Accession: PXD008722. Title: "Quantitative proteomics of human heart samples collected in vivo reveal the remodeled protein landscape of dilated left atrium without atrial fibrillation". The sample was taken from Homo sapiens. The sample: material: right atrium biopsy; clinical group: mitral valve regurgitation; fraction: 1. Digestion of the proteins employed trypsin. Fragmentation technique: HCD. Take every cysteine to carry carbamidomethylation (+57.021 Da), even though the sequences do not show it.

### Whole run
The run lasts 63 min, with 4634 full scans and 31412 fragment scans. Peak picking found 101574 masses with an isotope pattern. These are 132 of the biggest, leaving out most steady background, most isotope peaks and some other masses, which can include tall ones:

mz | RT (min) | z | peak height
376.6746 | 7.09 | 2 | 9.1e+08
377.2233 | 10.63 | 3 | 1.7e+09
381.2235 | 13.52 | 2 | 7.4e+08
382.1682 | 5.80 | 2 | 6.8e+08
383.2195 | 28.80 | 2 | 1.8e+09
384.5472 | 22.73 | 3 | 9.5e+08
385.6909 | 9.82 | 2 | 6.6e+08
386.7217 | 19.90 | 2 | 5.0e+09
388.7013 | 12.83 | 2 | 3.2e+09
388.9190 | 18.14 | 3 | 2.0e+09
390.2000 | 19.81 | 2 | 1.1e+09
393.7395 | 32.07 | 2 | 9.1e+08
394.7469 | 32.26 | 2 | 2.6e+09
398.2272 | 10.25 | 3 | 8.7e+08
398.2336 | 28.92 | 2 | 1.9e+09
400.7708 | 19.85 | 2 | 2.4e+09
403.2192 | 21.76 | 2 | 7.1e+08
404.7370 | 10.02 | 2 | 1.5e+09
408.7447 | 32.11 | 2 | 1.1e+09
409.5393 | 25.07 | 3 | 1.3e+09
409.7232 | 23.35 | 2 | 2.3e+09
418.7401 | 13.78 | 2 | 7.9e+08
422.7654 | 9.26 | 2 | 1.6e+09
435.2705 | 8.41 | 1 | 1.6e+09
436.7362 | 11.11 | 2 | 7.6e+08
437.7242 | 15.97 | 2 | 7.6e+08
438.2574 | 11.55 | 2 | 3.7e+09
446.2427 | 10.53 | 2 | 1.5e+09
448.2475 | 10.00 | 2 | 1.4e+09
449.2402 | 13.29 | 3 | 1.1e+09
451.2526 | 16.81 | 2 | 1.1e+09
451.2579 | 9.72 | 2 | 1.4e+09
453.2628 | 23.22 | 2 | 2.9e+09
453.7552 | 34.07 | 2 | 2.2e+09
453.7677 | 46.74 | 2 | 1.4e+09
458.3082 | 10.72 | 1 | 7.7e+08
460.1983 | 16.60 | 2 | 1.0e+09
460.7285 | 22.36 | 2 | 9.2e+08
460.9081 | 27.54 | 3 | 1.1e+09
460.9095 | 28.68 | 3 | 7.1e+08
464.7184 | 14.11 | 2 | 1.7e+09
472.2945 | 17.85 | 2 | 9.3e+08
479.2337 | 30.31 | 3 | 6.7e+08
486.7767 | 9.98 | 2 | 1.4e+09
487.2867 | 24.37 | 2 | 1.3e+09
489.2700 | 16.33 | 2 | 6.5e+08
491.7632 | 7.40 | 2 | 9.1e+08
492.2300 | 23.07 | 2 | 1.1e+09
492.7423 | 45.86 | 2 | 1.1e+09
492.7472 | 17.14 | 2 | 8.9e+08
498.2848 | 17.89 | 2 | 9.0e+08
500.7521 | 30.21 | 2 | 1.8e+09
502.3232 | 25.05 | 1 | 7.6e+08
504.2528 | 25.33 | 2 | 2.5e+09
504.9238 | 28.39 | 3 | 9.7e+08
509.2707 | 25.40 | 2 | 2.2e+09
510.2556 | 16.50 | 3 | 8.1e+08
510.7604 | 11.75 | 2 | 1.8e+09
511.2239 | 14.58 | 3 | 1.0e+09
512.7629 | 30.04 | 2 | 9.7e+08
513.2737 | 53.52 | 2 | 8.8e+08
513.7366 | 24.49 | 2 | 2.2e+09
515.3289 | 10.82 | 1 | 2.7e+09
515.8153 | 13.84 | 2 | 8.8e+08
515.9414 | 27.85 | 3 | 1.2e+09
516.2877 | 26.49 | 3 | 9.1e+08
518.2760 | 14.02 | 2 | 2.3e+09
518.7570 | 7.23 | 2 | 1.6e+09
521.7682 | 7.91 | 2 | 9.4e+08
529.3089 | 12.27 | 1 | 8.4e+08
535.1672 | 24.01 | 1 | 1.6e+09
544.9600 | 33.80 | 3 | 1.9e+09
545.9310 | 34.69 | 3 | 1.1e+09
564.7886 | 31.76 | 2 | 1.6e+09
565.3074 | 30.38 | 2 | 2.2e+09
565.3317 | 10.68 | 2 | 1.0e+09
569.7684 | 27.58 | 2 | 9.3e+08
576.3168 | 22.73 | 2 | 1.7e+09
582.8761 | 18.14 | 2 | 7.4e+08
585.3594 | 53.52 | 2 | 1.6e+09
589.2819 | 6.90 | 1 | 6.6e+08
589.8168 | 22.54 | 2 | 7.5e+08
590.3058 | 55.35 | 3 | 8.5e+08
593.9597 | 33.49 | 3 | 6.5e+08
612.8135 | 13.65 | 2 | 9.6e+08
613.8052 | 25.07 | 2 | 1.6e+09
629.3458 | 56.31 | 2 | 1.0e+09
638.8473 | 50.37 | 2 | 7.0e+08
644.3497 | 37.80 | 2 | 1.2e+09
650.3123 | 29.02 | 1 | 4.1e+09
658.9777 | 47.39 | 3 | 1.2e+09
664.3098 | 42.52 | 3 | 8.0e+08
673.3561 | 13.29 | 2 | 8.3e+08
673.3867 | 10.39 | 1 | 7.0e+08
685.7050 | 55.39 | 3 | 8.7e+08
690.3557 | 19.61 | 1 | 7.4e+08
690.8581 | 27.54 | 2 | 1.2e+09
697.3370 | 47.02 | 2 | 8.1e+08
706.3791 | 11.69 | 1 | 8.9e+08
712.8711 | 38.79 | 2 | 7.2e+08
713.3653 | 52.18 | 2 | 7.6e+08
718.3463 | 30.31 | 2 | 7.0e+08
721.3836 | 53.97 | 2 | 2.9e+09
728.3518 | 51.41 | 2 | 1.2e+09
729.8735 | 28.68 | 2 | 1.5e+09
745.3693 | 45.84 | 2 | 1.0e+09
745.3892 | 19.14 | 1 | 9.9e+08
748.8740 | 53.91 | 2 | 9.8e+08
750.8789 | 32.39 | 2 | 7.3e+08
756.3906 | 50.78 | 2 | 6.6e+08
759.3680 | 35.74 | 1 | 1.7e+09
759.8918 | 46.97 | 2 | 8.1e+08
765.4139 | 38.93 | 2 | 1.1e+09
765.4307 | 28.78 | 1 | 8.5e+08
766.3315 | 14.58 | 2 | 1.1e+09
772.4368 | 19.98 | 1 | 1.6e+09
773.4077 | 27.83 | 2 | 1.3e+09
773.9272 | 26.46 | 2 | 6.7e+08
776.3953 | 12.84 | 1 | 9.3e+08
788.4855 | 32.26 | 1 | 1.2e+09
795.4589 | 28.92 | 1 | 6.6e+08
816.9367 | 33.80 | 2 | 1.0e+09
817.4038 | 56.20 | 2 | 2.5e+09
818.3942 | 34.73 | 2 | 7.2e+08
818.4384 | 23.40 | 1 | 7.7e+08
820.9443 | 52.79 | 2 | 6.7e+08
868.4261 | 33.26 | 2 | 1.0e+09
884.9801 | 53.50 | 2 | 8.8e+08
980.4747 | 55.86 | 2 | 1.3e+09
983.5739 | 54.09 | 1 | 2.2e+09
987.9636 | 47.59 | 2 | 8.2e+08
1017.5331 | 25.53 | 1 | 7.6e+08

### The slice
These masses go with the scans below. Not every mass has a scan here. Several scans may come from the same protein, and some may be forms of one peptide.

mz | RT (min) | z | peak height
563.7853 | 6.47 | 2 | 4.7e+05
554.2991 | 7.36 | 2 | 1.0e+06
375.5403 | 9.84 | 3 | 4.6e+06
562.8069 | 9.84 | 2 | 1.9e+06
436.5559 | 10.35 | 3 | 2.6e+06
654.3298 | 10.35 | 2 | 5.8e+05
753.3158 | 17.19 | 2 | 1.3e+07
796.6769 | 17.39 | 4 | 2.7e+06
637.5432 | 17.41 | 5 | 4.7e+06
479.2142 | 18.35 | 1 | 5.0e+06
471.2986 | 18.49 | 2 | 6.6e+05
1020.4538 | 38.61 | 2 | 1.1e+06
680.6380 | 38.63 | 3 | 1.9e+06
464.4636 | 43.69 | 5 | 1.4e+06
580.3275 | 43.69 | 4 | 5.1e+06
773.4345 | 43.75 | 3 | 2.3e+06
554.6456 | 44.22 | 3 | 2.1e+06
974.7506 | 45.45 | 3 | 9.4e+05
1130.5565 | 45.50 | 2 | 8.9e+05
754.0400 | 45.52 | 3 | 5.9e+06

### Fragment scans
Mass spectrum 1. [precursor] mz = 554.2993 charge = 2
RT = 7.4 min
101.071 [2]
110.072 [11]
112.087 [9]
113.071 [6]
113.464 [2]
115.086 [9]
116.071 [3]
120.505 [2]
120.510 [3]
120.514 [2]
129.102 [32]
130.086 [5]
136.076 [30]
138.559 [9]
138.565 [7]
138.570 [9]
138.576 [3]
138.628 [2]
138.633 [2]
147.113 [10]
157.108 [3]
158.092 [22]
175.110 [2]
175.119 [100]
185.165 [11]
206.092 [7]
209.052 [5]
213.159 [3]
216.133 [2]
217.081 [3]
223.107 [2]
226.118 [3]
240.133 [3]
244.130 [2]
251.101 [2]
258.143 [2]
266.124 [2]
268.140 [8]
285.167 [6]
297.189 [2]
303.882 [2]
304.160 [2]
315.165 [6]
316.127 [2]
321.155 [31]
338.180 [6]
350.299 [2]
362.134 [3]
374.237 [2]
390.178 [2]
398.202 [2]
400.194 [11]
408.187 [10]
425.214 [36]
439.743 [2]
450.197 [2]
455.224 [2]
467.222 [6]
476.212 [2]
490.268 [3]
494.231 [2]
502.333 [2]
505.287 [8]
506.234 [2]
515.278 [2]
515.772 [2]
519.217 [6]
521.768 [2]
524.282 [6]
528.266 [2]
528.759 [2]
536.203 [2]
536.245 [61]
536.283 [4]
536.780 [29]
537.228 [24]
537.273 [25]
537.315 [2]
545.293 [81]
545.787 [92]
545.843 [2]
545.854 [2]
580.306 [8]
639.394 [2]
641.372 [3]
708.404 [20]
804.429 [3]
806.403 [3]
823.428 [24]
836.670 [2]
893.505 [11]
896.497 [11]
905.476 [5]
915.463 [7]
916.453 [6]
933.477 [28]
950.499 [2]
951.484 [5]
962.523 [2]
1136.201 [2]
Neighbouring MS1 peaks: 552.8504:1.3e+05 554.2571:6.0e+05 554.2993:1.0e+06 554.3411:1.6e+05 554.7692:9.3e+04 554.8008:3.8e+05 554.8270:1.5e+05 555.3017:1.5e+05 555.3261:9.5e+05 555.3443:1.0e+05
Rank 1: QRDKLYER, probability 0.99
From: Transcriptional regulator protein Pur-beta (PURB, Q96QR8)
Ions assigned: y1 = 175.119, y2 = 304.160, y3 = 467.222, y4 = 580.306, y5 = 708.404, y6 = 823.428, y7^2 = 490.268, b2 = 285.167, b3 = 400.194, b5 = 641.372, b6 = 804.429, b7 = 933.477, y1-H2O = 157.108, y1-NH3 = 158.092, y3-NH3 = 450.197, y6-NH3 = 806.403, b2-NH3 = 268.140, b7-H2O = 915.463, b7-NH3 = 916.453, a1 = 101.071, a7 = 905.476, precursor-H2O^2 = 545.293, precursor-NH3^2 = 545.787, int(DK-CO) = 216.133, int(DK) = 244.130, imm. R-NH3 = 112.087, imm. Y = 136.076

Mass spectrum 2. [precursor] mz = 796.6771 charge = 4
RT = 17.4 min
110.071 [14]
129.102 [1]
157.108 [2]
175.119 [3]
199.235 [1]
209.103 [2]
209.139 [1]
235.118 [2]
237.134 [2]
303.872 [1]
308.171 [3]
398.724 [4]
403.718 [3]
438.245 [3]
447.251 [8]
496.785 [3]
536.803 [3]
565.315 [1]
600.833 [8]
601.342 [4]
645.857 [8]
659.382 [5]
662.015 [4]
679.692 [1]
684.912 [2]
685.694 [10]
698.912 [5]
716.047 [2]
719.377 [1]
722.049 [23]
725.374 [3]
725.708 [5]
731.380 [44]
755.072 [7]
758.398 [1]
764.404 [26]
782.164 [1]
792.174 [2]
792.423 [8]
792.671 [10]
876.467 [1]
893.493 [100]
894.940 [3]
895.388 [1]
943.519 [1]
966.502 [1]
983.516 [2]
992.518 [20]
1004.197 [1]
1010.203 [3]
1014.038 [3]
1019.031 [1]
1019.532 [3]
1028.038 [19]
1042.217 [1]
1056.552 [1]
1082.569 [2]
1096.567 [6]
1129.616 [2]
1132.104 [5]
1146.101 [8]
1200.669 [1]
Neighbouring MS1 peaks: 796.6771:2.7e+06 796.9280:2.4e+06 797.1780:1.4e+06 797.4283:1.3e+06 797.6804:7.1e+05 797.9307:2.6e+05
Rank 1: RPVRPHTVEKPVPSSSGGDAHVPHGSQVIR, probability 0.90
From: Presequence protease, mitochondrial (PITRM1, Q5JRX3)
Ions assigned: y1 = 175.119, y6 = 659.382, y7^2 = 398.724, y8 = 893.493, y8^2 = 447.251, y9^2 = 496.785, y10 = 1129.616, y10^2 = 565.315, y11^2 = 600.833, y21^2 = 1056.552, b9^2 = 536.803, b12^2 = 698.912, b19^2 = 992.518, b19^3 = 662.015, b20^2 = 1028.038, b20^3 = 685.694, b21^2 = 1096.567, b21^3 = 731.380, b22^2 = 1146.101, b22^3 = 764.404, y1-H2O = 157.108, y8-NH3 = 876.467, y8-H2O^2 = 438.245, b2-NH3 = 237.134, b19-H2O^2 = 983.516, b20-H2O^2 = 1019.031, b20-NH3^2 = 1019.532, precursor-H2O^4 = 792.174, precursor-NH3^4 = 792.423, int(AH) = 209.103, int(PH) = 235.118, int(AHV) = 308.171, imm. H = 110.071, precursor-NH3^4 13C = 792.671

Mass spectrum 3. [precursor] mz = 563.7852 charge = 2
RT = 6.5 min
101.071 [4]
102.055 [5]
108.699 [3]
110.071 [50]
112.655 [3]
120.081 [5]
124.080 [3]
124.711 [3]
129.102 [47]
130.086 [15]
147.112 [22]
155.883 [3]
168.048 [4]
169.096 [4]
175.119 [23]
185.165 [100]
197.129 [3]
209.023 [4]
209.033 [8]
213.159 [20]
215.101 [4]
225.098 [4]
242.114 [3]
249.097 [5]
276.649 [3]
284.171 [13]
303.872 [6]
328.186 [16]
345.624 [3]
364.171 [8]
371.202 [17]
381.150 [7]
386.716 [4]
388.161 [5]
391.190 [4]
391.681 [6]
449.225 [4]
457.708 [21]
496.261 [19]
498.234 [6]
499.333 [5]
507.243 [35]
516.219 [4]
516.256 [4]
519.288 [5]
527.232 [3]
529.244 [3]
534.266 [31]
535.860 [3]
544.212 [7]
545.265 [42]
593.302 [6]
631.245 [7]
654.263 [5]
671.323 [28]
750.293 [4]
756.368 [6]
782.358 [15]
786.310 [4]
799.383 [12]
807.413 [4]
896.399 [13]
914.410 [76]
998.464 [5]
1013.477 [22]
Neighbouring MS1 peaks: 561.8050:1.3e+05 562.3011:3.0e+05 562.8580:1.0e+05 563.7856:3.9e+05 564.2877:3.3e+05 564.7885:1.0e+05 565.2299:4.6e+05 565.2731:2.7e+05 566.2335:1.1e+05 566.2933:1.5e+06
Rank 1: IVDQHYSHK, probability 0.99
From: Mitogen-activated protein kinase 4 (MAPK4, P31152)
Ions assigned: y1 = 147.112, y2 = 284.171, y3 = 371.202, y4 = 534.266, y5 = 671.323, y6 = 799.383, y7 = 914.410, y7^2 = 457.708, y8 = 1013.477, y8^2 = 507.243, b2 = 213.159, b3 = 328.186, b5 = 593.302, b6 = 756.368, y1-H2O = 129.102, y1-NH3 = 130.086, y4-H2O = 516.256, y6-NH3 = 782.358, y6-H2O^2 = 391.190, y6-NH3^2 = 391.681, y7-H2O = 896.399, y8-H2O^2 = 498.234, a2 = 185.165, int(VD) = 215.101, int(SH) = 225.098, int(DQH) = 381.150, int(HYS) = 388.161, int(QHYS) = 516.219, int(DQHY) = 544.212, imm. Q = 101.071, imm. H = 110.071

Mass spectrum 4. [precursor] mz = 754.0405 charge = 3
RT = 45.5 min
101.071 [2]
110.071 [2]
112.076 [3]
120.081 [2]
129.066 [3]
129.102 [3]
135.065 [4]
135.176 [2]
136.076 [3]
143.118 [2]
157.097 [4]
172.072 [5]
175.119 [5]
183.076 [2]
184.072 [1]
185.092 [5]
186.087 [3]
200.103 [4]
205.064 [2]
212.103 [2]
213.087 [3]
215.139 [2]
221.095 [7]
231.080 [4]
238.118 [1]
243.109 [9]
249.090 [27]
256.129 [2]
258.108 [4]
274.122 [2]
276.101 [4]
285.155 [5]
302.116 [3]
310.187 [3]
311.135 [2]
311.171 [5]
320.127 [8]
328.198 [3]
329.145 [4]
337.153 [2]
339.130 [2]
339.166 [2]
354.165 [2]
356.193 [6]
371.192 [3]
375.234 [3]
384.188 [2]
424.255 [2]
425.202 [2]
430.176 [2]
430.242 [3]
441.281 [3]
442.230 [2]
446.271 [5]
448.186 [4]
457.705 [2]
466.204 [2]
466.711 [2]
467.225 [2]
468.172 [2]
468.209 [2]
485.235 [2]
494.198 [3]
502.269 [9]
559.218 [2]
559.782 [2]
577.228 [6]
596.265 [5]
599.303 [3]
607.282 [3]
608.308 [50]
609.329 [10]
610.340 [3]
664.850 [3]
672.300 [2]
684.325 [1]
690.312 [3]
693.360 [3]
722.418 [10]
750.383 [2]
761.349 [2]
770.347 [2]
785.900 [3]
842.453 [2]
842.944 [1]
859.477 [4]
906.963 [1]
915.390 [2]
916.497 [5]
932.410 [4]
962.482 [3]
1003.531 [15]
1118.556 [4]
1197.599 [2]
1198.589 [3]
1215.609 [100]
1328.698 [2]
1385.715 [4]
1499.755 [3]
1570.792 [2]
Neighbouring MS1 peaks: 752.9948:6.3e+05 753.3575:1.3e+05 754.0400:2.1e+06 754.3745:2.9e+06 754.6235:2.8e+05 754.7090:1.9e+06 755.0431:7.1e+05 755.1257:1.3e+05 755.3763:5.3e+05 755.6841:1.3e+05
Rank 1: M[Oxidation]TAQELANGIPDSGHLYASIR, probability 0.99
From: Presequence protease, mitochondrial (PITRM1, Q5JRX3)
Ions assigned: y1 = 175.119, y3 = 375.234, y4 = 446.271, y5 = 609.329, y6 = 722.418, y7 = 859.477, y7^2 = 430.242, y8 = 916.497, y9 = 1003.531, y9^2 = 502.269, y10 = 1118.556, y10^2 = 559.782, y11 = 1215.609, y11^2 = 608.308, y12 = 1328.698, y12^2 = 664.850, y13 = 1385.715, y13^2 = 693.360, y14 = 1499.755, y14^2 = 750.383, y15 = 1570.792, y15^2 = 785.900, y17^2 = 906.963, b2 = 249.090, b3 = 320.127, b4 = 448.186, b5 = 577.228, b6 = 690.312, b7 = 761.349, b9 = 932.410, y11-H2O = 1197.599, y11-NH3 = 1198.589, y11-H2O^2 = 599.303, y18-NH3^2 = 962.482, b2-CH4SO = 185.092, b2-H2O = 231.080, b3-CH4SO = 256.129, b3-H2O = 302.116, b4-CH4SO = 384.188, b4-H2O = 430.176, b5-H2O = 559.218, b6-H2O = 672.300, b9-NH3 = 915.390, a2 = 221.095, int(NG) = 172.072, int(AN) = 186.087, int(AQ) = 200.103, int(PD) = 213.087, int(ANG) = 243.109, int(QE) = 258.108, int(NGI) = 285.155, int(AQE-H2O) = 311.135, int(AQE) = 329.145, int(LANG) = 356.193, int(QEL) = 371.192, int(AQEL) = 442.230, int(PDSGH) = 494.198, int(PDSGHL) = 607.282, imm. Q = 101.071, imm. H = 110.071, imm. Y = 136.076

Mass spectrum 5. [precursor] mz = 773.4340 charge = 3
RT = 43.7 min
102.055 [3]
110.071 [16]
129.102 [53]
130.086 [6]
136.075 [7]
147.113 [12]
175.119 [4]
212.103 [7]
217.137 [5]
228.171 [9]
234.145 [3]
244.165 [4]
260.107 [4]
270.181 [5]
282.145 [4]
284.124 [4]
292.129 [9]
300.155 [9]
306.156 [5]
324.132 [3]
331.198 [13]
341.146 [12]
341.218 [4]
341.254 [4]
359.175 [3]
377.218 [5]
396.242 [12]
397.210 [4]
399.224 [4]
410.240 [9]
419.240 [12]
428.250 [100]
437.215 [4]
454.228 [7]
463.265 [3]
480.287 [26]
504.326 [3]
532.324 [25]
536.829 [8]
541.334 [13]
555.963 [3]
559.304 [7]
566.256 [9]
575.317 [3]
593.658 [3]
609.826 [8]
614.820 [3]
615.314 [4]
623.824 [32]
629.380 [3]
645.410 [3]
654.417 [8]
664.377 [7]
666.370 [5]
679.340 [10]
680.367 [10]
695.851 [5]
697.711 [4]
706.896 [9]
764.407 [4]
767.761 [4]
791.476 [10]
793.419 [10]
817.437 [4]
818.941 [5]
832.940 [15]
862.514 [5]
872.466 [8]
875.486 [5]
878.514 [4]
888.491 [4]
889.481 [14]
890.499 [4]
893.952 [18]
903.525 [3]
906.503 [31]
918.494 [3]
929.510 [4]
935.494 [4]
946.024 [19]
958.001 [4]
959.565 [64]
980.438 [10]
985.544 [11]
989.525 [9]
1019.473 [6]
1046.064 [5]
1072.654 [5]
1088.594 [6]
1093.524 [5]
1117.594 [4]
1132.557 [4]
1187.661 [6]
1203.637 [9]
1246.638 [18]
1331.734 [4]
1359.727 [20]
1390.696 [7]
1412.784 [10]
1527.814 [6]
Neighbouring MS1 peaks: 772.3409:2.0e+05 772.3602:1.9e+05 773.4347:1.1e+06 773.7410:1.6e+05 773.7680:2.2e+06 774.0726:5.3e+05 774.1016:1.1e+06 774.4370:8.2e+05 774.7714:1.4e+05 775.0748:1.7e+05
Rank 1: VKLEGHELPNELPAHLLPPSK, probability 0.99
From: EH domain-containing protein 3 (EHD3, Q9NZN3)
Ions assigned: y1 = 147.113, y2 = 234.145, y3 = 331.198, y4 = 428.250, y5 = 541.334, y6 = 654.417, y7 = 791.476, y7^2 = 396.242, y8 = 862.514, y9 = 959.565, y9^2 = 480.287, y10 = 1072.654, y10^2 = 536.829, y13 = 1412.784, y13^2 = 706.896, y18^2 = 989.525, y19^2 = 1046.064, y19^3 = 697.711, b2 = 228.171, b3 = 341.254, b6 = 664.377, b7 = 793.419, b7^2 = 397.210, b8 = 906.503, b10 = 1117.594, b10^2 = 559.304, b11 = 1246.638, b11^2 = 623.824, b12 = 1359.727, b12^2 = 680.367, b14 = 1527.814, b14^2 = 764.407, b15^2 = 832.940, b16^2 = 889.481, b17^2 = 946.024, y1-H2O = 129.102, y1-NH3 = 130.086, y4-H2O = 410.240, b8-H2O = 888.491, b9-H2O = 985.544, b11-H2O^2 = 614.820, b11-NH3^2 = 615.314, a8 = 878.514, a12 = 1331.734, precursor-NH3^3 = 767.761, int(PN) = 212.103, int(PPS) = 282.145, int(LEG) = 300.155, int(PAH) = 306.156, int(EGH) = 324.132, int(PNE) = 341.146, int(LPAH) = 419.240, int(LEGH) = 437.215, int(ELPN) = 454.228, int(PAHLL) = 532.324, int(PAHLLP) = 629.380, imm. E = 102.055, imm. H = 110.071
Further peaks fit a co-eluting peptide: YAGLKPGELPTCESLKDTIAR/3 at m/z 773.74, with y1 = 175.119, b3 = 292.129, y5 = 575.317, y8 = 903.525, b9 = 929.510, y12 = 1390.696

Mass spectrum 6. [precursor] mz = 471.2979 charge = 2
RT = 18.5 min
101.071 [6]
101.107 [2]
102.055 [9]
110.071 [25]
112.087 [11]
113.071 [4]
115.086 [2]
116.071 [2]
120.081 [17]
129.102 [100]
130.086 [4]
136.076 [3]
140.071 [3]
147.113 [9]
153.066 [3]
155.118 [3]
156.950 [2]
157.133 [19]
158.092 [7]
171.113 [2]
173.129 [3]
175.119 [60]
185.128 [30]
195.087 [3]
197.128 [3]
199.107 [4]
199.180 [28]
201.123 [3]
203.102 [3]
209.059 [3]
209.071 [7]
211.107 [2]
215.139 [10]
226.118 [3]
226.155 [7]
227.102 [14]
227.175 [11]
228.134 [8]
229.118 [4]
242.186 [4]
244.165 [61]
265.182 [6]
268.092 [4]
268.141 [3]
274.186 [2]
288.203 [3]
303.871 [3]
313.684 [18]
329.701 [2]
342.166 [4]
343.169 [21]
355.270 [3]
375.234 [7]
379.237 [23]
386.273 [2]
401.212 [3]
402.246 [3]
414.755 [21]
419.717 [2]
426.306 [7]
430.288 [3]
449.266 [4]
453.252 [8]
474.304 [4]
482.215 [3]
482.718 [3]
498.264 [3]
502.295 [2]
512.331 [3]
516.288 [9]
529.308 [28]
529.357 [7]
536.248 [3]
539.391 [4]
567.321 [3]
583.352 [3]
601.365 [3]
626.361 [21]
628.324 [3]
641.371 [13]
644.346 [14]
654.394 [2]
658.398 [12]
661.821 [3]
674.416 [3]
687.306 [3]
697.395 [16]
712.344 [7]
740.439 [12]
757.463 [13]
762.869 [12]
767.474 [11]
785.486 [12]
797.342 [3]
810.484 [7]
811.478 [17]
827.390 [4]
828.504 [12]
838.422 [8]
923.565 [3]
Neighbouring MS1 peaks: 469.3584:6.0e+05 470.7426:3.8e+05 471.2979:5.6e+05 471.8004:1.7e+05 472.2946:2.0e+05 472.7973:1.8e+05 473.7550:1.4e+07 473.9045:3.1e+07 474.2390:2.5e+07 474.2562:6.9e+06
Rank 1: IAVEVVRR, probability 0.99
From: Iron-sulfur cluster transfer protein NUBPL (NUBPL, Q8TB37)
Ions assigned: y1 = 175.119, y3 = 430.288, y4 = 529.357, y4^2 = 265.182, y5 = 658.398, y5^2 = 329.701, y6 = 757.463, y6^2 = 379.237, y7 = 828.504, y7^2 = 414.755, b2 = 185.128, b7 = 767.474, y1-NH3 = 158.092, y4-NH3 = 512.331, y5-NH3 = 641.371, y6-NH3 = 740.439, y7-NH3 = 811.478, b7-H2O^2 = 375.234, a2 = 157.133, imm. E = 102.055, imm. R-NH3 = 112.087
Further peaks fit a co-eluting peptide: LLETTDRPDGHQNNLR/4 at m/z 470.49, with b2 = 227.175, y2 = 288.203, y3 = 402.246, y4 = 516.288, y5 = 644.346, y7 = 838.422

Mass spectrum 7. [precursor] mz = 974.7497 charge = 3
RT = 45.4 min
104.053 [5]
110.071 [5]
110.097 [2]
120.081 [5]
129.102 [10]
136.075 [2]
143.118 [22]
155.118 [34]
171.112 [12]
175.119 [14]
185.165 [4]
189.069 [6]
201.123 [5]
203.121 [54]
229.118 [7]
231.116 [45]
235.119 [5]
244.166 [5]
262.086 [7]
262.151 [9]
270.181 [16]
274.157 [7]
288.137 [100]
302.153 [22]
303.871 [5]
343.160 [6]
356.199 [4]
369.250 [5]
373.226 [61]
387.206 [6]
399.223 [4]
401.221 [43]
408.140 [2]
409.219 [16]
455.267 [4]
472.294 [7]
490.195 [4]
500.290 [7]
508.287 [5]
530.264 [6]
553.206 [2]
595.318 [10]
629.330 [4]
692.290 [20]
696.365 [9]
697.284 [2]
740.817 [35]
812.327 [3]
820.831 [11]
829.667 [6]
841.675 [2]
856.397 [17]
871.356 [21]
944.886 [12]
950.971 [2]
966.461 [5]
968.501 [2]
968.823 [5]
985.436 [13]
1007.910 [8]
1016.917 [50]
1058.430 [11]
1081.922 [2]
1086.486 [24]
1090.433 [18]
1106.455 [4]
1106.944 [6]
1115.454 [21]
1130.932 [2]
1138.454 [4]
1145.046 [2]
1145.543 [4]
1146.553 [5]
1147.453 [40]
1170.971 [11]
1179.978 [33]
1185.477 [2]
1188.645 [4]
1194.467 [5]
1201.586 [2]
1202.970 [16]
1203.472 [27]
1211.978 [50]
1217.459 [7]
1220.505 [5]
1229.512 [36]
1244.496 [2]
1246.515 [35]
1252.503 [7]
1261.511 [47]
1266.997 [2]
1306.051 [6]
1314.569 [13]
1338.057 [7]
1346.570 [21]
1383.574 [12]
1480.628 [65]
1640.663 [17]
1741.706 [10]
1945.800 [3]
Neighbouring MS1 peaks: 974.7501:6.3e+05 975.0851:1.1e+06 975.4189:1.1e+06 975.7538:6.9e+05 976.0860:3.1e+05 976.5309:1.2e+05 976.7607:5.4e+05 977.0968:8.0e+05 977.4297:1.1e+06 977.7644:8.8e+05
Rank 1: VMGIVENM[Oxidation]SGFTCPHCTECTSVFSR, probability 0.99
From: Cytosolic Fe-S cluster assembly factor NUBP2 (NUBP2, Q9Y5Y2)
Ions assigned: y1 = 175.119, y2 = 262.151, y3 = 409.219, y4 = 508.287, y5 = 595.318, y6 = 696.365, y7 = 856.397, y8 = 985.436, y9 = 1086.486, y10 = 1246.515, y11 = 1383.574, y11^2 = 692.290, y12 = 1480.628, y12^2 = 740.817, y13 = 1640.663, y13^2 = 820.831, y14 = 1741.706, y14^2 = 871.356, y15^2 = 944.886, y16 = 1945.800, y17^2 = 1016.917, y18^2 = 1090.433, y19^2 = 1147.453, y20^2 = 1211.978, y21^2 = 1261.511, y23^2 = 1346.570, b2 = 231.116, b3 = 288.137, b4 = 401.221, b5 = 500.290, b6 = 629.330, y13-NH3^2 = 812.327, y17-H2O^2 = 1007.910, y18-CH4SO^2 = 1058.430, y18-NH3^2 = 1081.922, y19-CH4SO^2 = 1115.454, y19-H2O^2 = 1138.454, y20-CH4SO^2 = 1179.978, y20-H2O^2 = 1202.970, y20-NH3^2 = 1203.472, y21-CH4SO^2 = 1229.512, y21-H2O^2 = 1252.503, y23-CH4SO^2 = 1314.569, y23-NH3^2 = 1338.057, a2 = 203.121, a4 = 373.226, a5 = 472.294, int(GI-CO) = 143.118, int(GI) = 171.112, int(MG) = 189.069, int(VE-CO) = 201.123, int(VE) = 229.118, int(PH) = 235.119, int(NM[Oxidation]) = 262.086, int(GIV) = 270.181, int(MGI) = 302.153, int(VEN) = 343.160, int(GIVE) = 399.223, int(VENM[Oxidation]) = 490.195, imm. M = 104.053, imm. H = 110.071, imm. F = 120.081

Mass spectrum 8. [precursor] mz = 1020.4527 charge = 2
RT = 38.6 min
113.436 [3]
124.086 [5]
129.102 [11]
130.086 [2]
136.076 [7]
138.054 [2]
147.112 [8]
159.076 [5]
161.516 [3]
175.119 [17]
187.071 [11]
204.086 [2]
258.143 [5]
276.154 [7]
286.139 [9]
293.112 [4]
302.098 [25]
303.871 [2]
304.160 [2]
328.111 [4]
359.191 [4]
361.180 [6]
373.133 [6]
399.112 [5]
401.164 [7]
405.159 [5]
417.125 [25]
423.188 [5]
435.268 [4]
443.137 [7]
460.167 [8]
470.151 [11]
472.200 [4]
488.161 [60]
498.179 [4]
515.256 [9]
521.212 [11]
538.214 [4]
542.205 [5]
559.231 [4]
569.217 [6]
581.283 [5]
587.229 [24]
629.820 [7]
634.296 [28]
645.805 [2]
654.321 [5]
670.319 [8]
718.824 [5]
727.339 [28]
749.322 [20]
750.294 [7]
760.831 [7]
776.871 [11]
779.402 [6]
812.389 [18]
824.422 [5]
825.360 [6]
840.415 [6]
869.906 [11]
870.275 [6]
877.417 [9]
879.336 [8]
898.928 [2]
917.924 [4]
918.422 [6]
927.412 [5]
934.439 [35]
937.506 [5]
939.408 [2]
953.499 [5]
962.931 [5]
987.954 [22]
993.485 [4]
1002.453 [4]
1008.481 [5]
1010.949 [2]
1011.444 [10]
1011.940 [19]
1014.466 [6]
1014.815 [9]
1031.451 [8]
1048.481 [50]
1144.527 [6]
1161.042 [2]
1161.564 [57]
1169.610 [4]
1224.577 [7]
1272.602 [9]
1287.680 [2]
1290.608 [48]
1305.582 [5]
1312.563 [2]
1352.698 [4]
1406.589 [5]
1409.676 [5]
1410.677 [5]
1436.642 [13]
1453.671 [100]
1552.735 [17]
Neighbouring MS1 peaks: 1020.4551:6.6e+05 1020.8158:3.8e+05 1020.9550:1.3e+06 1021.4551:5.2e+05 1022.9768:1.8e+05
Rank 1: DADDAVYELNGKDLCGER, probability 0.99
From: Serine/arginine-rich splicing factor 4 (SRSF4, Q08170)
Ions assigned: y1 = 175.119, y2 = 304.160, y3 = 361.180, y4 = 521.212, y5 = 634.296, y6 = 749.322, y7 = 877.417, y8 = 934.439, y9 = 1048.481, y10 = 1161.564, y10^2 = 581.283, y11 = 1290.608, y11^2 = 645.805, y12 = 1453.671, y12^2 = 727.339, y13 = 1552.735, y13^2 = 776.871, y14^2 = 812.389, y15^2 = 869.906, y16^2 = 927.412, y17^2 = 962.931, b2 = 187.071, b3 = 302.098, b4 = 417.125, b5 = 488.161, b6 = 587.229, b7 = 750.294, b8 = 879.336, b13 = 1406.589, y9-NH3 = 1031.451, y10-NH3 = 1144.527, y11-H2O = 1272.602, y12-NH3 = 1436.642, y12-NH3^2 = 718.824, y16-H2O^2 = 918.422, b4-H2O = 399.112, b5-H2O = 470.151, b6-H2O = 569.217, a2 = 159.076, a5 = 460.167, a6 = 559.231, precursor-H2O^2 = 1011.444, precursor-NH3^2 = 1011.940, int(DAV) = 286.139, int(YE) = 293.112, int(ADDA) = 373.133, int(DDAV) = 401.164, imm. Y = 136.076

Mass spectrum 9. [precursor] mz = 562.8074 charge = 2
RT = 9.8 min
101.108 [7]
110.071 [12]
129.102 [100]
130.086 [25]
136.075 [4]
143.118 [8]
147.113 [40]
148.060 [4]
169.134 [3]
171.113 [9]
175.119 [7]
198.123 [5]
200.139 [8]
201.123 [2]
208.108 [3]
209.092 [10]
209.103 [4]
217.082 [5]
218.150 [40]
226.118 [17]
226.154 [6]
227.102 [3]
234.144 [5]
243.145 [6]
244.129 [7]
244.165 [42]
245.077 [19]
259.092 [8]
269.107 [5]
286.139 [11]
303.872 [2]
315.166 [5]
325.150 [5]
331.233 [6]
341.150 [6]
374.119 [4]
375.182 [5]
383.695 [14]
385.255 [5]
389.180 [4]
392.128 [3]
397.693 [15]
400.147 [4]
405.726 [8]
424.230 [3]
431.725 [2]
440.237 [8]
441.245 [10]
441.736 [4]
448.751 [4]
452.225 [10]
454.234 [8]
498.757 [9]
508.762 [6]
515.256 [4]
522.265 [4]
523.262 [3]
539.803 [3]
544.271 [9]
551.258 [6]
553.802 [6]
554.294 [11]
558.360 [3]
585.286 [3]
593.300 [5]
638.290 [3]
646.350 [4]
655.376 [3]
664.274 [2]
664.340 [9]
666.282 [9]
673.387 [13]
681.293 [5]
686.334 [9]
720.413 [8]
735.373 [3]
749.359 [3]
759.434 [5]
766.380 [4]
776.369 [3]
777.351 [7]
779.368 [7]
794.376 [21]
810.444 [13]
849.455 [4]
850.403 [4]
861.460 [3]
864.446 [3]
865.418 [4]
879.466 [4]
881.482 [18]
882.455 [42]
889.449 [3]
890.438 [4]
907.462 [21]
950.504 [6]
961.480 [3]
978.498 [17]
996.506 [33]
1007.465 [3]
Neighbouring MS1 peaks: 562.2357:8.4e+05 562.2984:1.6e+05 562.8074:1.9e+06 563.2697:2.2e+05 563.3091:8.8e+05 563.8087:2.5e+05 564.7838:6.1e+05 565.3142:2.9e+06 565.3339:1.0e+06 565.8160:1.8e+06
Rank 1: KDAHS[Formyl]NLLAK, probability 0.90
From: Protein NipSnap homolog 2 (NIPSNAP2, O75323)
Ions assigned: y1 = 147.113, y2 = 218.150, y3 = 331.233, y5 = 558.360, y6 = 673.387, y7 = 810.444, y7^2 = 405.726, y8 = 881.482, y8^2 = 441.245, y9 = 996.506, y9^2 = 498.757, b2 = 244.129, b3 = 315.166, b4 = 452.225, b6 = 681.293, b6^2 = 341.150, b7 = 794.376, b7^2 = 397.693, b8 = 907.462, b8^2 = 454.234, b9 = 978.498, y1-H2O = 129.102, y1-NH3 = 130.086, y2-H2O = 200.139, y2-NH3 = 201.123, y6-H2O = 655.376, b2-H2O = 226.118, b2-NH3 = 227.102, b7-H2O = 776.369, b7-NH3 = 777.351, b7-NH3^2 = 389.180, b8-H2O = 889.449, b8-NH3 = 890.438, b9-NH3 = 961.480, a1 = 101.108, a4 = 424.230, a7 = 766.380, a8 = 879.466, a9 = 950.504, precursor-H2O^2 = 553.802, precursor-NH3^2 = 554.294, int(AH) = 209.103, imm. H = 110.071

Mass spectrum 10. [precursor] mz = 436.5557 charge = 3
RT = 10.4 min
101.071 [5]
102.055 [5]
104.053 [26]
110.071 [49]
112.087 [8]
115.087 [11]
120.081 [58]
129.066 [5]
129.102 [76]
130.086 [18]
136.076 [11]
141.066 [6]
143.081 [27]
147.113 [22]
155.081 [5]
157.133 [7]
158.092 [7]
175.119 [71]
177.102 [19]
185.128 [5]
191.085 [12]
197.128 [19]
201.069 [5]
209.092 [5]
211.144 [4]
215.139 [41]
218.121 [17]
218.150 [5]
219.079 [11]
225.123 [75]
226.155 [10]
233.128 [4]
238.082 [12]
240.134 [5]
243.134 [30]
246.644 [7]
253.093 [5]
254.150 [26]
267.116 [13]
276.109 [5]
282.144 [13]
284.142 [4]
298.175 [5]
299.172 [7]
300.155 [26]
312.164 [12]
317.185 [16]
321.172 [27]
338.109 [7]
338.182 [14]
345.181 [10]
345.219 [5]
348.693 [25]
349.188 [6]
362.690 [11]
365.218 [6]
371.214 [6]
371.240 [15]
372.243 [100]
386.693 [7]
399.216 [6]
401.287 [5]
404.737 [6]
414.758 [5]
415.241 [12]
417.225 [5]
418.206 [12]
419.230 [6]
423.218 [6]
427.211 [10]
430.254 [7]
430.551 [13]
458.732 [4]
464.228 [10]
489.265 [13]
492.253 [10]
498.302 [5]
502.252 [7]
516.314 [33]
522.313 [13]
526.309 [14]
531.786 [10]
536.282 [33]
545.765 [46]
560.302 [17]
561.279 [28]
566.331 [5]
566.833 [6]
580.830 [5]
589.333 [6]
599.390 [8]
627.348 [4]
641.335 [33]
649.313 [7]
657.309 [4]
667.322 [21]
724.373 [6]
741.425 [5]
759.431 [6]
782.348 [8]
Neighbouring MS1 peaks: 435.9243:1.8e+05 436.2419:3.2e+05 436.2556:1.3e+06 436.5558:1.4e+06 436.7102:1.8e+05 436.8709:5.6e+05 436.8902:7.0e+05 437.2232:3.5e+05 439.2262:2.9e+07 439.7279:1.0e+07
Rank 1: GSRPKN[Deamidated]MTPYR, probability 0.99
From: Dystroglycan 1 (DAG1, Q14118)
Ions assigned: y1 = 175.119, y2 = 338.182, y3^2 = 218.121, y4 = 536.282, y5 = 667.322, y6 = 782.348, b5 = 526.309, b6 = 641.335, b6^2 = 321.172, b7^2 = 386.693, y1-NH3 = 158.092, y3-H2O = 417.225, y3-NH3 = 418.206, y5-H2O = 649.313, b6-H2O^2 = 312.164, precursor-H2O^3 = 430.551, imm. M = 104.053, imm. R-NH3 = 112.087, imm. Y = 136.076

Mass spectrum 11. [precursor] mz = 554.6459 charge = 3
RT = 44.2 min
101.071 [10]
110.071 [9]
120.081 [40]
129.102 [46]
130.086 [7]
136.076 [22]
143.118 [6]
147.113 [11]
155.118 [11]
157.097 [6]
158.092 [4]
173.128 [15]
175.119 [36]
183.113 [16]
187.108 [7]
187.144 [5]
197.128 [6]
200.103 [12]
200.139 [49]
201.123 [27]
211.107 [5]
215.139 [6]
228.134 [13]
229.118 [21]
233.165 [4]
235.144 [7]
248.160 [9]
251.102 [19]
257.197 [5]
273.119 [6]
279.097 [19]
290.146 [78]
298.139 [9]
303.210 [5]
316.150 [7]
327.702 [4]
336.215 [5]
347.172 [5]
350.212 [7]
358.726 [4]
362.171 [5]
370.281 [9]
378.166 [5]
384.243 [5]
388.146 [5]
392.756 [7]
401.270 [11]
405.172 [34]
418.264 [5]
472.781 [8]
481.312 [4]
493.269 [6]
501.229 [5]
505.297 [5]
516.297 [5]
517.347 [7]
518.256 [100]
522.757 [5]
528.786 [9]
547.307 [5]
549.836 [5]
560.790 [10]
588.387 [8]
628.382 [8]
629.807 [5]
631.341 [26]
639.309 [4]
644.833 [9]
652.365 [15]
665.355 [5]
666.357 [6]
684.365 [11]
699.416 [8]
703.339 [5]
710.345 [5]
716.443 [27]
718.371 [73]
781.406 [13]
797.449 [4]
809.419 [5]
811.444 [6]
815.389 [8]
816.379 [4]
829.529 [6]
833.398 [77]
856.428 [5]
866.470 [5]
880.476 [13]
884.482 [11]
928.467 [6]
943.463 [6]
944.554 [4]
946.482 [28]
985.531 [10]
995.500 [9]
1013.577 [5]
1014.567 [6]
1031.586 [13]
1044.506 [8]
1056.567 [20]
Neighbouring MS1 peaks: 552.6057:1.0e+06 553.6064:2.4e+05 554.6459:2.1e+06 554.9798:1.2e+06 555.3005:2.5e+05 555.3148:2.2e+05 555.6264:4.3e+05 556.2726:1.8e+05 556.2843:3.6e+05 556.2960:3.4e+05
Rank 1: KKIFAQLDSIIDDR, probability 0.99
From: Lambda-crystallin homolog (CRYL1, Q9Y2S2)
Ions assigned: y1 = 175.119, y2 = 290.146, y3 = 405.172, y4 = 518.256, y5 = 631.341, y6 = 718.371, y7 = 833.398, y8 = 946.482, b2 = 257.197, b2^2 = 129.102, b3 = 370.281, b4 = 517.347, b5 = 588.387, b6 = 716.443, b6^2 = 358.726, b7 = 829.529, b8 = 944.554, b8^2 = 472.781, b9 = 1031.586, b9^2 = 516.297, y1-NH3 = 158.092, y2-NH3 = 273.119, y3-NH3 = 388.146, y4-NH3 = 501.229, y7-H2O = 815.389, y7-NH3 = 816.379, y8-H2O = 928.467, b6-NH3 = 699.416, b6-NH3^2 = 350.212, b9-H2O = 1013.577, b9-NH3 = 1014.567, int(SI-CO) = 173.128, int(SI-H2O) = 183.113, int(AQ) = 200.103, int(SI) = 201.123, int(LD) = 229.118, int(LDS-H2O) = 298.139, int(LDS) = 316.150, int(FAQ) = 347.172, imm. Q = 101.071, imm. F = 120.081
Further peaks fit a co-eluting peptide: NLDYVATSIHEAVTK/3 at m/z 554.29, with y1 = 147.113, b2 = 228.134, y2 = 248.160, y4 = 418.264, y5 = 547.307, y6 = 684.365, y7 = 797.449, y8 = 884.482, y9 = 985.531, y10 = 1056.567

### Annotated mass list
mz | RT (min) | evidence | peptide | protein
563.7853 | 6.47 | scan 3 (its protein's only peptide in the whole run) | IVDQHYSHK | MAPK4 (rests on one peptide)
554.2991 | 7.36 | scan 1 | QRDKLYER | PURB
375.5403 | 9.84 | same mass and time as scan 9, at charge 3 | KDAHS[Formyl]NLLAK | NIPSNAP2
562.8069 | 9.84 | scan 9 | KDAHS[Formyl]NLLAK | NIPSNAP2
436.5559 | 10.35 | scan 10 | GSRPKN[Deamidated]MTPYR | DAG1
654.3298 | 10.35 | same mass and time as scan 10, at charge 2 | GSRPKN[Deamidated]MTPYR | DAG1
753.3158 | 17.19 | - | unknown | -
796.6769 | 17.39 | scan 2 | RPVRPHTVEKPVPSSSGGDAHVPHGSQVIR | PITRM1
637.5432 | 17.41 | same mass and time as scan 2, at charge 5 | RPVRPHTVEKPVPSSSGGDAHVPHGSQVIR | PITRM1
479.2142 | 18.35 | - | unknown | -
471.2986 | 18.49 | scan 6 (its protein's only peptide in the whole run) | IAVEVVRR | NUBPL (rests on one peptide)
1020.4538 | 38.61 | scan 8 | DADDAVYELNGKDLCGER | SRSF4
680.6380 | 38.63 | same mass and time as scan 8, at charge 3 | DADDAVYELNGKDLCGER | SRSF4
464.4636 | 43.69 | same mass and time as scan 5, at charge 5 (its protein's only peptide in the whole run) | VKLEGHELPNELPAHLLPPSK | EHD3 (rests on one peptide)
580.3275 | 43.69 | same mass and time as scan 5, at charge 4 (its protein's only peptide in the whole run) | VKLEGHELPNELPAHLLPPSK | EHD3 (rests on one peptide)
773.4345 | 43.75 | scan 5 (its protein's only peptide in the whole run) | VKLEGHELPNELPAHLLPPSK | EHD3 (rests on one peptide)
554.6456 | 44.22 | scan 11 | KKIFAQLDSIIDDR | CRYL1
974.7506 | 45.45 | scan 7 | VMGIVENM[Oxidation]SGFTCPHCTECTSVFSR | NUBP2
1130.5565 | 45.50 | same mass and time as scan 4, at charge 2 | M[Oxidation]TAQELANGIPDSGHLYASIR | PITRM1
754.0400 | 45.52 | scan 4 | M[Oxidation]TAQELANGIPDSGHLYASIR | PITRM1

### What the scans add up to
- Scans 2 and 4: 2 peptides of Presequence protease, mitochondrial (PITRM1, Q5JRX3). These scans cover residues 705-725 and 811-840 of its 1037 residues.